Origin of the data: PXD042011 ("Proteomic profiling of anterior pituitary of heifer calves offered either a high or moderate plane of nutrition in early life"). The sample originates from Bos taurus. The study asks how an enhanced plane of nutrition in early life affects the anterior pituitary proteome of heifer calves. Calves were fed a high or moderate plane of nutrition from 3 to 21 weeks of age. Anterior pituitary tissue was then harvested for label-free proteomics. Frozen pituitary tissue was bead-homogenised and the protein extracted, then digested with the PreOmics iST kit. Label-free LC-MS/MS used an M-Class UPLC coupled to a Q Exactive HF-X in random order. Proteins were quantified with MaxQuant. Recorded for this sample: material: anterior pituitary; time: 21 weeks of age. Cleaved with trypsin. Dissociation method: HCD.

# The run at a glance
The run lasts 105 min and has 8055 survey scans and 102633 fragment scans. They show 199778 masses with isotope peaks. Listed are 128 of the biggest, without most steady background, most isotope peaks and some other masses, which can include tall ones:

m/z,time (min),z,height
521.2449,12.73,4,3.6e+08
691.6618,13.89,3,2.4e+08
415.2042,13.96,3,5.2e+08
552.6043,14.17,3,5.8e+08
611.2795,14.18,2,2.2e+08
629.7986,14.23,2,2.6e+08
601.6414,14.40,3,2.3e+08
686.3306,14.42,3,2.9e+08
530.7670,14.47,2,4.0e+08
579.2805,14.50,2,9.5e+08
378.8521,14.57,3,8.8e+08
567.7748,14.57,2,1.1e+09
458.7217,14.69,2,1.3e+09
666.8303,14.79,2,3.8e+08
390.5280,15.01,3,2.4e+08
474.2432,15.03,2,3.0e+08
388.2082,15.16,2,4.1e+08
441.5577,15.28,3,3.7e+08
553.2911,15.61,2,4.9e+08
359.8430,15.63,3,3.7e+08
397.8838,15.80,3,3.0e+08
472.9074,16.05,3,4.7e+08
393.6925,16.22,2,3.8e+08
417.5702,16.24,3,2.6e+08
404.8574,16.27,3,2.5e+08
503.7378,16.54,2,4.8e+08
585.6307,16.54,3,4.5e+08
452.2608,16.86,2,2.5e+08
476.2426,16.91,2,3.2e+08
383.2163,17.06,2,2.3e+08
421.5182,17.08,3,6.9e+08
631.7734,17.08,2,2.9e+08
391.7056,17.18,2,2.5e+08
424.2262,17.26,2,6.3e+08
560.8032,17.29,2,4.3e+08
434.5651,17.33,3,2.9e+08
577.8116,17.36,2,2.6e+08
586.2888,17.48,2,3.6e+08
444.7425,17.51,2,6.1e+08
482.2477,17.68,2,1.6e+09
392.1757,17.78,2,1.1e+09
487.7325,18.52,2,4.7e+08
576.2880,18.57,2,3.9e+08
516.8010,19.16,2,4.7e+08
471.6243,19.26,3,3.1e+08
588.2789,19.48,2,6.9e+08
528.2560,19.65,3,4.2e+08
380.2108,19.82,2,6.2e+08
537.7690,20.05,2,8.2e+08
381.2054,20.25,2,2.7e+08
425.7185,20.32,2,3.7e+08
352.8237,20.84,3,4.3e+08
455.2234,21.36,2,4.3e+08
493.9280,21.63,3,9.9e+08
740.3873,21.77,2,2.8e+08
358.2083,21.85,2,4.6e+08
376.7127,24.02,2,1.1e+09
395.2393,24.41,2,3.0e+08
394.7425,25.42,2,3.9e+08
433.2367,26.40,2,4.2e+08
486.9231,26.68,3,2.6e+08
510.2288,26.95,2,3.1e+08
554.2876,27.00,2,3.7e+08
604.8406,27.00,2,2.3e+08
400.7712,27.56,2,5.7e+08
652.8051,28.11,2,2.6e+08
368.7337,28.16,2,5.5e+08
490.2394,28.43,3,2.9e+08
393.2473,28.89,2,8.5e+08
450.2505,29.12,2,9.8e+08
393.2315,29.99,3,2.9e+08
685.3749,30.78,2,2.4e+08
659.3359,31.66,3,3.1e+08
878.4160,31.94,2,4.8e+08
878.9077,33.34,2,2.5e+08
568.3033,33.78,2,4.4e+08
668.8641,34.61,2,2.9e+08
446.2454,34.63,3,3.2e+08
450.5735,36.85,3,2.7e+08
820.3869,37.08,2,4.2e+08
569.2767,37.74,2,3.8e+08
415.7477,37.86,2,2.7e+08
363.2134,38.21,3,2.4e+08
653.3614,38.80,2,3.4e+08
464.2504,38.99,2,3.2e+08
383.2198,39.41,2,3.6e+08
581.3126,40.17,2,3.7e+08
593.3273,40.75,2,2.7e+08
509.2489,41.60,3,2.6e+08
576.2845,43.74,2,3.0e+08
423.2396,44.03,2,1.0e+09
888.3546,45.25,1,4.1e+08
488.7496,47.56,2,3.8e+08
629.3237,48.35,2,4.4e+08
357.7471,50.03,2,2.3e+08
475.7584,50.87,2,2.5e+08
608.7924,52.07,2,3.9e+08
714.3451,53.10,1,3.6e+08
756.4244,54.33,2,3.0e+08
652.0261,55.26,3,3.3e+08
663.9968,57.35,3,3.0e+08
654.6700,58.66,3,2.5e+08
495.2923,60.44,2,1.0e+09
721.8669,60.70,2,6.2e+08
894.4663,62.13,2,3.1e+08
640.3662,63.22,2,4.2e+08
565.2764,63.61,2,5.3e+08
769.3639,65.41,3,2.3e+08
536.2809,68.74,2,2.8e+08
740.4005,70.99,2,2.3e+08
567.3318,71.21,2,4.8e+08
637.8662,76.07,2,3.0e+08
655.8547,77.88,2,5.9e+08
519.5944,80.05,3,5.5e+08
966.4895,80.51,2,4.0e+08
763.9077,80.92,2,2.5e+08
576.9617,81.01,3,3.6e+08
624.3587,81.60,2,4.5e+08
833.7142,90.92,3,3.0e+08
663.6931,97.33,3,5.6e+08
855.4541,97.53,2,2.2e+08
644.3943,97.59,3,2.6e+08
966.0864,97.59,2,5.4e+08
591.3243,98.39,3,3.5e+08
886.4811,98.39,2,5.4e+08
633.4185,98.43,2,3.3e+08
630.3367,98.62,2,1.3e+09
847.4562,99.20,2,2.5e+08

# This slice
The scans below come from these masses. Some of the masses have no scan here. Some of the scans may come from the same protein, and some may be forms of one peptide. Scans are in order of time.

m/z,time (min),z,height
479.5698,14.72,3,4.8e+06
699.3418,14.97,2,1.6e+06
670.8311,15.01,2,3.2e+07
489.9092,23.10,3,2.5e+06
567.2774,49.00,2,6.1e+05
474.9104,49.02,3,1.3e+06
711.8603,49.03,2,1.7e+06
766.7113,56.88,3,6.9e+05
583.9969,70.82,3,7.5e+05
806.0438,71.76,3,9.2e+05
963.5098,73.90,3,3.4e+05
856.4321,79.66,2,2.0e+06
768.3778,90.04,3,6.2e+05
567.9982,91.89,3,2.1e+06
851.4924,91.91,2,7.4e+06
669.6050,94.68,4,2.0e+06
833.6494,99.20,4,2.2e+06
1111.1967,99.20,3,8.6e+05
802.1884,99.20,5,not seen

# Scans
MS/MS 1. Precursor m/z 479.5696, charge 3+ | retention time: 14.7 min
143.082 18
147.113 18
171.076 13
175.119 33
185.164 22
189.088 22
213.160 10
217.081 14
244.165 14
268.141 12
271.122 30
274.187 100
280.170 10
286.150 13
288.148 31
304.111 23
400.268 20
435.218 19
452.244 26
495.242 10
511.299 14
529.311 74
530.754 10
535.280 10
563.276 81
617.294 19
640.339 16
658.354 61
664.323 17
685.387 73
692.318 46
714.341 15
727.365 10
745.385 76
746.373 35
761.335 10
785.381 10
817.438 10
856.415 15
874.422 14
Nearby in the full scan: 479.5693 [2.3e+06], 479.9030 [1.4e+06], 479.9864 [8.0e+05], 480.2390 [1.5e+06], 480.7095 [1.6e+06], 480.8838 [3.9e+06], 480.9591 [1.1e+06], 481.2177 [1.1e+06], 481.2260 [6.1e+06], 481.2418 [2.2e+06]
Peptide candidates:
#1 MRFQESEERPK (confidence 0.99)
From: Heat shock 70 kDa protein 4 (HSPA4, E1BBY7)
Peak identities: {"y1": 147.113, "y2": 244.165, "y3": 400.268, "y4": 529.311, "y5": 658.354, "y6": 745.385, "y7": 874.422, "b2": 288.148, "b3": 435.218, "b4": 563.276, "b5": 692.318, "y4-H2O": 511.299, "y5-H2O": 640.339, "y6-H2O": 727.365, "y7-H2O": 856.415, "b2-NH3": 271.122, "b6-H2O": 761.335, "a4": 535.280, "a5": 664.323, "internal ES-CO": 189.088, "internal ES": 217.081, "internal ER-H2O": 268.141, "internal ER": 286.150}

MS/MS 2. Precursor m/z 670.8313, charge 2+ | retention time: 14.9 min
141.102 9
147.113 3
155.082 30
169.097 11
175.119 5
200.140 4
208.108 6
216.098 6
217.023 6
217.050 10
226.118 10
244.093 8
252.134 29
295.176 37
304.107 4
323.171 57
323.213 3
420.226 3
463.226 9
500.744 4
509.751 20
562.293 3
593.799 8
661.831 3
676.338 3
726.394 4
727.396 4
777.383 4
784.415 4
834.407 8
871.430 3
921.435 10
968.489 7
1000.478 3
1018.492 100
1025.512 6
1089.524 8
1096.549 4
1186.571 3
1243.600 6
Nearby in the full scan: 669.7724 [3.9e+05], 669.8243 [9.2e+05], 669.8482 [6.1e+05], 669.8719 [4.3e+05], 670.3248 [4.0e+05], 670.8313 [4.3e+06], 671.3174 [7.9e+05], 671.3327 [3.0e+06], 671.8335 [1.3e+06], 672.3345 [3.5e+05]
Peptide candidates:
#1 PGPAPSGTNVGSSGR (confidence 0.99)
From: SEC61 translocon subunit beta (SEC61B, A0ABI0NPR5)
Peak identities: {"y1": 175.119, "y5": 463.226, "y6": 562.293, "y7": 676.338, "y8": 777.383, "y9": 834.407, "y10": 921.435, "y11": 1018.492, "y11²⁺": 509.751, "y12": 1089.524, "y13": 1186.571, "y13²⁺": 593.799, "y14": 1243.600, "b2": 155.082, "b3": 252.134, "b4": 323.171, "b5": 420.226, "y11-H2O": 1000.478, "y11-H2O²⁺": 500.744, "a4": 295.176, "p-H2O²⁺": 661.831, "internal PA-CO": 141.102, "internal PA": 169.097, "internal TN": 216.098, "internal GPA": 226.118}

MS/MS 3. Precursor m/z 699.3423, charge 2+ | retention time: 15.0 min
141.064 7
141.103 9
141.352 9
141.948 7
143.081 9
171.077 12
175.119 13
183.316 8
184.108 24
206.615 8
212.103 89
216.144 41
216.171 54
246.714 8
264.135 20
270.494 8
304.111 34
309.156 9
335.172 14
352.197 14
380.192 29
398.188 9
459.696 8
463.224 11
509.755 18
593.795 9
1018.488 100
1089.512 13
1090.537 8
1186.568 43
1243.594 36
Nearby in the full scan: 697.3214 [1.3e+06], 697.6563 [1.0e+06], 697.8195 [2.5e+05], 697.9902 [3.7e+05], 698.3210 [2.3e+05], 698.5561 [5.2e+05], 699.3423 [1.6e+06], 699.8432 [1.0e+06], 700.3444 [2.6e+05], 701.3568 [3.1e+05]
Peptide candidates:
#1 (cam)-PGPAPSGTNVGSSGR (confidence 0.35)
From: SEC61 translocon subunit beta (SEC61B, A0ABI0NPR5), if the peptide is right
Peak identities: {"y1": 175.119, "y5": 463.224, "y11": 1018.488, "y11²⁺": 509.755, "y12": 1089.512, "y13": 1186.568, "y13²⁺": 593.795, "y14": 1243.594, "b2": 212.103, "b3": 309.156, "b4": 380.192, "a2": 184.108, "a4": 352.197}

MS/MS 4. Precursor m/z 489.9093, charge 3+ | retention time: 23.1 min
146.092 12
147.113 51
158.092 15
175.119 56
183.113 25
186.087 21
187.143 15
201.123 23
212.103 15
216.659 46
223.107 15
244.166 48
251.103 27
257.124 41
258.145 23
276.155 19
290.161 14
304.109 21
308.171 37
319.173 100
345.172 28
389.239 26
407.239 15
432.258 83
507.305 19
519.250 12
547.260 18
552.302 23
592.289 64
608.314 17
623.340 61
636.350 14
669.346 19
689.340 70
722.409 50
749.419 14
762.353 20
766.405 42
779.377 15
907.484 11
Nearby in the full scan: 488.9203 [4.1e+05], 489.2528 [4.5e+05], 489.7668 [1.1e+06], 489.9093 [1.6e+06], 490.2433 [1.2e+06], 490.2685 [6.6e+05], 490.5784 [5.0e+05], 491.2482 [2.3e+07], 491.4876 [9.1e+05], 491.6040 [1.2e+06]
Peptide candidates:
#1 GLHVSNNGPC(cam)LGSR (confidence 0.99)
From: Long-chain-fatty-acid--CoA ligase (ACSL1, A0AAA9TPD6)
Peak identities: {"y1": 175.119, "y3": 319.173, "y4": 432.258, "y5": 592.289, "y6": 689.340, "y6²⁺": 345.172, "b3": 308.171, "b4": 407.239, "b6": 608.314, "b8": 779.377, "y1-NH3": 158.092, "b3-H2O": 290.161, "b8-NH3": 762.353, "internal LGS": 258.145}

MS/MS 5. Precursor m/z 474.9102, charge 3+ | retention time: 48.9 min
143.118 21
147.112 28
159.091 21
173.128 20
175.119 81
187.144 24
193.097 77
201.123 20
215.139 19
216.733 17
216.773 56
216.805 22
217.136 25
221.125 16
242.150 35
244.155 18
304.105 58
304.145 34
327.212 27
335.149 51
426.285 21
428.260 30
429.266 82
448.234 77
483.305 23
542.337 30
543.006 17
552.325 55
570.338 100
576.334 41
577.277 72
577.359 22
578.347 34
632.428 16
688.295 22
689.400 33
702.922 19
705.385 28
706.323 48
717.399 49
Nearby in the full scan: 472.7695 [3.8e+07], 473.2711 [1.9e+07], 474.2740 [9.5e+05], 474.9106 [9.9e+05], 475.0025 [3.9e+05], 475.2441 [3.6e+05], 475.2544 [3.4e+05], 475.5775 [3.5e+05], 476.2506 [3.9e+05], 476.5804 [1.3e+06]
Peptide candidates:
#1 RGIVGSFEELC(cam)R (confidence 0.99)
From: Long-chain-fatty-acid--CoA ligase (ACSL1, A0AAA9TPD6)
Peak identities: {"y1": 175.119, "y2": 335.149, "y3": 448.234, "y4": 577.277, "y5": 706.323, "b3": 327.212, "b4": 426.285, "b5": 483.305, "b6": 570.338, "b7": 717.399, "b6-H2O": 552.325}

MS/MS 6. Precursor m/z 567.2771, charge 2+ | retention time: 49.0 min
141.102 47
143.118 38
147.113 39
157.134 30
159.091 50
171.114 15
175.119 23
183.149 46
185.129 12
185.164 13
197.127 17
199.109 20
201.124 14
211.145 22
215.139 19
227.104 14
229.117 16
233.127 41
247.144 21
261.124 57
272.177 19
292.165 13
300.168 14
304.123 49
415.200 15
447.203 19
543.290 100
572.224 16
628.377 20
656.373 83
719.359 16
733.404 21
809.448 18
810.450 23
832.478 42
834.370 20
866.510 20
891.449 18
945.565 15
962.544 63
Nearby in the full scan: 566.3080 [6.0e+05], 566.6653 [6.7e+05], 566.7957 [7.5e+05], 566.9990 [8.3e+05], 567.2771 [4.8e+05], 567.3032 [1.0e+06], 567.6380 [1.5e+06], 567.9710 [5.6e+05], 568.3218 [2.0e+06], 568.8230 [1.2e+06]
Peptide candidates:
#1 IWDLADTDGK (confidence 0.90)
From: Epidermal growth factor receptor substrate 15 (EPS15, A0AAA9T353)
Peak identities: {"y1": 147.113, "y7": 719.359, "y8": 834.370, "b2": 300.168, "b3": 415.200, "a2": 272.177, "immonium W": 159.091}
Likely also present: RSLGEIPIVESEIKK, 3+, precursor 566.66. Ions: b5 543.290, b6 656.373, y7 832.478, b8 866.510, y8 945.565

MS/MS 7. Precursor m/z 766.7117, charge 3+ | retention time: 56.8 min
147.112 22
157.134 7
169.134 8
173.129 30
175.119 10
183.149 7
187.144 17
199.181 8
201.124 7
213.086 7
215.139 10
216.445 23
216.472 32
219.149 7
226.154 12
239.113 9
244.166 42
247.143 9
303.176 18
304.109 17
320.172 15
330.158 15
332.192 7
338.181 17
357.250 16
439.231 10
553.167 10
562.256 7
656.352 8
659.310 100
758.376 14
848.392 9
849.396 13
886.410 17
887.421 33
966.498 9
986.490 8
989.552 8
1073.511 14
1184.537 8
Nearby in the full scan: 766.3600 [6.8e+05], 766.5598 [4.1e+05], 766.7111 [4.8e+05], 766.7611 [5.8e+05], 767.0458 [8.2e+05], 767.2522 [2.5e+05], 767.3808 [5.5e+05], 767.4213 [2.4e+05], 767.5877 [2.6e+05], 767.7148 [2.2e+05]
Peptide candidates:
#1 ALKPPC(cam)DLAMQSVEVPGSDGAR (confidence 0.90)
From: Long-chain-fatty-acid--CoA ligase (ACSL1, A0AAA9TPD6)
Peak identities: {"y1": 175.119, "y3": 303.176, "y6": 562.256, "y7": 659.310, "y7²⁺": 330.158, "y8": 758.376, "y9": 887.421, "y10": 986.490, "y11": 1073.511, "b9": 966.498, "y12-NH3": 1184.537, "b8-H2O²⁺": 439.231, "a2": 157.134}

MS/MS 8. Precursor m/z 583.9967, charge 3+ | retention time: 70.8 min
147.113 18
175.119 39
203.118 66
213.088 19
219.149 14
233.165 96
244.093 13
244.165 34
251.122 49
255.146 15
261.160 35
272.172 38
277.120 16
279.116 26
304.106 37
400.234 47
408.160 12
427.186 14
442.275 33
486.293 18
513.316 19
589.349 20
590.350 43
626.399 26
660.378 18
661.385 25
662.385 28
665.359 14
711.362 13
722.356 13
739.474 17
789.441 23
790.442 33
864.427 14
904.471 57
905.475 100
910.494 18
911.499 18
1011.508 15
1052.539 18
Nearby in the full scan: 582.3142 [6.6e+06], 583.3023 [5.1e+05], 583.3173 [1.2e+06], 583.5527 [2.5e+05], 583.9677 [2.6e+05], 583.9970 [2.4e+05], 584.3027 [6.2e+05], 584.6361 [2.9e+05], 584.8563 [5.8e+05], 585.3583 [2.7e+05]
Peptide candidates:
#1 HGQLASQAAFLLLPQR (confidence 0.90)
From: Secretion-regulating guanine nucleotide exchange factor (SERGEF, Q3MHW0)
Peak identities: {"y1": 175.119, "y3": 400.234, "y4": 513.316, "y5": 626.399, "y6": 739.474, "b7": 722.356, "b9": 864.427, "b10": 1011.508}

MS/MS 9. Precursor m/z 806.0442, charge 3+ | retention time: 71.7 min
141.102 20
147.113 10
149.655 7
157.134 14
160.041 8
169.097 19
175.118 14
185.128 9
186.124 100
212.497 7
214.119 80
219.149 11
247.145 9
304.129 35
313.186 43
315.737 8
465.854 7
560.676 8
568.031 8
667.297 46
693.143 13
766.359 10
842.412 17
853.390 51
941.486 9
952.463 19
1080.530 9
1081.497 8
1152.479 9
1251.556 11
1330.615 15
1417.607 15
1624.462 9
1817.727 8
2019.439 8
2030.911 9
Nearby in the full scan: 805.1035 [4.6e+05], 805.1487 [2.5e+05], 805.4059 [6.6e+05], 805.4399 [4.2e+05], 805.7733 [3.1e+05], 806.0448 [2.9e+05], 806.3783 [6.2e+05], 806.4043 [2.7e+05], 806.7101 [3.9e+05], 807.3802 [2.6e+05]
Peptide candidates:
#1 NVVFVDMGHSSYQVSVC(cam)AFNR (confidence 0.90)
From: Heat shock 70 kDa protein 4 (HSPA4, E1BBY7)
Peak identities: {"y1": 175.118, "y5": 667.297, "y6": 766.359, "y7": 853.390, "y8": 952.463, "y9": 1080.530, "y11": 1330.615, "b2": 214.119, "b3": 313.186, "a2": 186.124, "internal VF-CO": 219.149, "internal VF": 247.145}

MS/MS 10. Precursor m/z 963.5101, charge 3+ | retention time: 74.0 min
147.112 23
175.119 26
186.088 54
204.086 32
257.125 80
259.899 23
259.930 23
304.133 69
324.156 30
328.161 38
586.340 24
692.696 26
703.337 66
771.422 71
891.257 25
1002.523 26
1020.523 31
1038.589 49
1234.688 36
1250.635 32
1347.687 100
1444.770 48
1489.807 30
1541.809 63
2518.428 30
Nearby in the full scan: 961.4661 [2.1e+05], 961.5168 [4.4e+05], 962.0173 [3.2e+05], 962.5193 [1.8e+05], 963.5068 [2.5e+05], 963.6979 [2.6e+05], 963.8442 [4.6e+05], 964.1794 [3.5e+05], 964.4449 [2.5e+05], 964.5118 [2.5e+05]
Peptide candidates:
#1 GQAAPPEPSVGLAATPPPPDSPQEPLVLR (confidence 0.90)
From: Transmembrane and ubiquitin-like domain-containing protein 1 (TMUB1, Q3ZBI9)
Peak identities: {"y1": 175.119, "y9": 1038.589, "y14²⁺": 771.422, "b2": 186.088, "b3": 257.125, "b4": 328.161, "b15": 1347.687, "b16": 1444.770, "b17": 1541.809, "internal PPE": 324.156}

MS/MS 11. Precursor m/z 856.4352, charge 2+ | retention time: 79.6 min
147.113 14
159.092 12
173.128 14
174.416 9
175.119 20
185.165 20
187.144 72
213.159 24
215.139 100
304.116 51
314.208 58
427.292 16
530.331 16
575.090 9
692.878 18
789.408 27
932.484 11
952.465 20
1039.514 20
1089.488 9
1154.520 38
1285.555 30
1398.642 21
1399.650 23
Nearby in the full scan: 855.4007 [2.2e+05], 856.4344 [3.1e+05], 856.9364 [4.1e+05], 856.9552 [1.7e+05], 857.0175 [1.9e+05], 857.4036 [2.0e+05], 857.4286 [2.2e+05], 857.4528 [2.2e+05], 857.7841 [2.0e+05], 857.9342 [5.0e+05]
Peptide candidates:
#1 TIVLMDSYGSDLLER (confidence 0.99)
From: Long-chain-fatty-acid--CoA ligase (ACSL1, A0AAA9TPD6)
Peak identities: {"y1": 175.119, "y4": 530.331, "y7": 789.408, "y8": 952.465, "y9": 1039.514, "y10": 1154.520, "y11": 1285.555, "y12": 1398.642, "b2": 215.139, "b3": 314.208, "b4": 427.292, "a2": 187.144, "internal IV-CO": 185.165, "internal IV": 213.159, "y12 13C": 1399.650}

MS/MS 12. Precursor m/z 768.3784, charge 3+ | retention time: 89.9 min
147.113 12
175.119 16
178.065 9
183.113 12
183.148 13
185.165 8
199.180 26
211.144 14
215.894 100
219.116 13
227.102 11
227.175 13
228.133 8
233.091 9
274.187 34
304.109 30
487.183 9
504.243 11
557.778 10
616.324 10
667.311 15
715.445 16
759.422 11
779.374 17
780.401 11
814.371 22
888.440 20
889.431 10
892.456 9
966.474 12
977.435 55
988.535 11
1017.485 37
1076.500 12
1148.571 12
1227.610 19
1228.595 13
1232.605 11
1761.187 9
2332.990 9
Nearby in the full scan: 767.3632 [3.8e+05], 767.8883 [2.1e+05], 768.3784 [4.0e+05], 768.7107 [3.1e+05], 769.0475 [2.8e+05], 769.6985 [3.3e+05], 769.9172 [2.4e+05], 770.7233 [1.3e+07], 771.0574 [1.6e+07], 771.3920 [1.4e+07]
Peptide candidates:
#1 RSTLLDSDEPLVYFYDDVR (confidence 0.99)
From: Long-chain-fatty-acid--CoA ligase (ACSL1, A0AAA9TPD6)
Peak identities: {"y1": 175.119, "y2": 274.187, "y4": 504.243, "y6": 814.371, "y7": 977.435, "y8": 1076.500, "b8": 888.440, "b9": 1017.485, "b11": 1227.610}

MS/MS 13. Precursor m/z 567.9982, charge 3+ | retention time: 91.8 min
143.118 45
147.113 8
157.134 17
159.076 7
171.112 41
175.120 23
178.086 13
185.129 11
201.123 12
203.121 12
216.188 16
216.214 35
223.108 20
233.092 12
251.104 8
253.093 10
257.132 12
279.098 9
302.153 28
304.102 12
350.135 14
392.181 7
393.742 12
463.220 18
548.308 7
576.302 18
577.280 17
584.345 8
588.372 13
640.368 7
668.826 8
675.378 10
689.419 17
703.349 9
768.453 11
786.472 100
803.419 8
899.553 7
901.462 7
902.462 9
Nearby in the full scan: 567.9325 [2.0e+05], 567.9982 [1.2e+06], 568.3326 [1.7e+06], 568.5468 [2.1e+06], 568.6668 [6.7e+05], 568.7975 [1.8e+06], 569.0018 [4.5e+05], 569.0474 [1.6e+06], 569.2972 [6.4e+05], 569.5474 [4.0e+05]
Peptide candidates:
#1 LAYDIVQLPTGLTGIK (confidence 0.99)
From: Heat shock 70 kDa protein 4 (HSPA4, E1BBY7)
Peak identities: {"y1": 147.113, "y6": 588.372, "y7": 689.419, "y8": 786.472, "y8²⁺": 393.742, "y9": 899.553, "b2": 185.129, "b4": 463.220, "b5": 576.302, "b6": 675.378, "y4-NH3²⁺": 201.123, "y8-H2O": 768.453, "a2": 157.134, "a5": 548.308, "internal GL-CO": 143.118, "internal TG": 159.076, "internal GL": 171.112, "internal YD-CO": 251.104, "internal YD": 279.098, "internal AYD": 350.135, "internal YDI": 392.181}

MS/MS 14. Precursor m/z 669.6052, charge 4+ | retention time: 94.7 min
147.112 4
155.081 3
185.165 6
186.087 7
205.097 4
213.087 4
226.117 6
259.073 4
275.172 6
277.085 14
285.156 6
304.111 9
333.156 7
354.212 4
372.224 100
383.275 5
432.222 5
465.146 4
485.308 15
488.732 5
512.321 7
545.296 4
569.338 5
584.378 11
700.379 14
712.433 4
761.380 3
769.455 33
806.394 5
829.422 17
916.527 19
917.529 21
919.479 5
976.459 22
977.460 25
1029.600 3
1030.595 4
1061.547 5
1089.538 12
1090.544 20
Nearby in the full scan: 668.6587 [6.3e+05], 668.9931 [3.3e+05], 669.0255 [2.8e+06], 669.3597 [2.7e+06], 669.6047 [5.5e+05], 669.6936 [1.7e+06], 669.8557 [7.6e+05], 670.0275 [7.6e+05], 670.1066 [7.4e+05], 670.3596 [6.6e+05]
Peptide candidates: unknown

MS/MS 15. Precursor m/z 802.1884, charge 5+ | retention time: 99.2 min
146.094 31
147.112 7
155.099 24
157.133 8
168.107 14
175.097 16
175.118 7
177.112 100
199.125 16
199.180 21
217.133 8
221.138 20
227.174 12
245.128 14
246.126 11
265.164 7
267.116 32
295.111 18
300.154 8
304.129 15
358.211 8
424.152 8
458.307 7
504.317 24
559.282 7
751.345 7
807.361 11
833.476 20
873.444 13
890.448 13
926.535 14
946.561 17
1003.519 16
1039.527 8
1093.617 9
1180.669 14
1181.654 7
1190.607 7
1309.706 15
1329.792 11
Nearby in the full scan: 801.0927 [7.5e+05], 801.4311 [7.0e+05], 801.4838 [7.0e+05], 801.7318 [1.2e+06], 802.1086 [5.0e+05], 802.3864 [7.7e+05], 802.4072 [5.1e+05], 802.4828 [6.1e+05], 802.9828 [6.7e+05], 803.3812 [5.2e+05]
Peptide candidates:
#1 AAFNSGKVDIVAINDPFIDLHYMVYMFQYDSTHGK (confidence 0.60)
From: Glyceraldehyde-3-phosphate dehydrogenase (GAPDH, P10096), if the peptide is right
Peak identities: {"y1": 147.112, "y7": 807.361, "b9": 890.448, "b10": 1003.519}

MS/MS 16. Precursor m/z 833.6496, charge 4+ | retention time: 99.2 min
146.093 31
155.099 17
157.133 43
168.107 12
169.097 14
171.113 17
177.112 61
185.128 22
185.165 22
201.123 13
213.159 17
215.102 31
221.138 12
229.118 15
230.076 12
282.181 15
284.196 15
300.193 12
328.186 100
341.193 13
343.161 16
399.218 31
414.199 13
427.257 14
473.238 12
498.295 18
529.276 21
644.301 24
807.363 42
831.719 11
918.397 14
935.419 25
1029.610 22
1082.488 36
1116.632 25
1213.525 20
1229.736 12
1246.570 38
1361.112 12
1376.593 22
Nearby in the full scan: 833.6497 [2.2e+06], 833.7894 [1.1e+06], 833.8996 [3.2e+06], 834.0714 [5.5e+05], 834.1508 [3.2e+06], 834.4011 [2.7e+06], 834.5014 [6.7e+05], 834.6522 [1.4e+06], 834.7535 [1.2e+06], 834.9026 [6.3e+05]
Peptide candidates:
#1 VDIVAINDPFIDLHYMVYMFQYDSTHGK (confidence 0.99)
From: Glyceraldehyde-3-phosphate dehydrogenase (GAPDH, P10096)
Peak identities: {"y3": 341.193, "y5": 529.276, "y6": 644.301, "y7": 807.363, "y8": 935.419, "y9": 1082.488, "y10": 1213.525, "y11": 1376.593, "y20²⁺": 1246.570, "y22²⁺": 1361.112, "b2": 215.102, "b3": 328.186, "b4": 427.257, "b5": 498.295, "y8-NH3": 918.397, "a3": 300.193, "internal AI-CO": 157.133, "internal VA": 171.113, "internal AI": 185.128, "internal IV-CO": 185.165, "internal DI-CO": 201.123, "internal IV": 213.159, "internal DI": 229.118, "internal ND": 230.076, "internal IVA": 284.196, "internal IND": 343.161, "internal AIND": 414.199, "internal DPFI": 473.238}

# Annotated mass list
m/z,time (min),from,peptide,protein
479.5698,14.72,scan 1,MRFQESEERPK,HSPA4
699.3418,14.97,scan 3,(cam)-PGPAPSGTNVGSSGR (only a guess),"SEC61B, if the peptide is right"
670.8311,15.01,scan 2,PGPAPSGTNVGSSGR,SEC61B
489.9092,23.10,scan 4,GLHVSNNGPC(cam)LGSR,ACSL1
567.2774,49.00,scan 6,IWDLADTDGK,EPS15
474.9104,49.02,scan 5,RGIVGSFEELC(cam)R,ACSL1
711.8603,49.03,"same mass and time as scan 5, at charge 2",RGIVGSFEELC(cam)R,ACSL1
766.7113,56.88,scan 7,ALKPPC(cam)DLAMQSVEVPGSDGAR,ACSL1
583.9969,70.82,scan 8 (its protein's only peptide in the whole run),HGQLASQAAFLLLPQR,SERGEF (rests on one peptide)
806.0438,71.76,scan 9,NVVFVDMGHSSYQVSVC(cam)AFNR,HSPA4
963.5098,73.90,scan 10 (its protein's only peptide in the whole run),GQAAPPEPSVGLAATPPPPDSPQEPLVLR,TMUB1 (rests on one peptide)
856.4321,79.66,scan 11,TIVLMDSYGSDLLER,ACSL1
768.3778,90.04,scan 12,RSTLLDSDEPLVYFYDDVR,ACSL1
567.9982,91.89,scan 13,LAYDIVQLPTGLTGIK,HSPA4
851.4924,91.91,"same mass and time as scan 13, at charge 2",LAYDIVQLPTGLTGIK,HSPA4
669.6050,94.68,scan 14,not assigned,-
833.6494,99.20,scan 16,VDIVAINDPFIDLHYMVYMFQYDSTHGK,GAPDH
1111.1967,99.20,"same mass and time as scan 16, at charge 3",VDIVAINDPFIDLHYMVYMFQYDSTHGK,GAPDH
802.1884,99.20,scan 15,AAFNSGKVDIVAINDPFIDLHYMVYMFQYDSTHGK (uncertain),"GAPDH, if the peptide is right"

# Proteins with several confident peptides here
- Scans 1, 9 and 13: 3 peptides of Heat shock 70 kDa protein 4 (HSPA4, E1BBY7). These scans cover residues 87-102, 197-217 and 687-697 of its 840 residues.
- Scans 4, 5, 7, 11 and 12: 5 peptides of Long-chain-fatty-acid--CoA ligase (ACSL1, A0AAA9TPD6). These scans cover residues 121-161, 170-183, 294-308 and 686-697 of its 769 residues.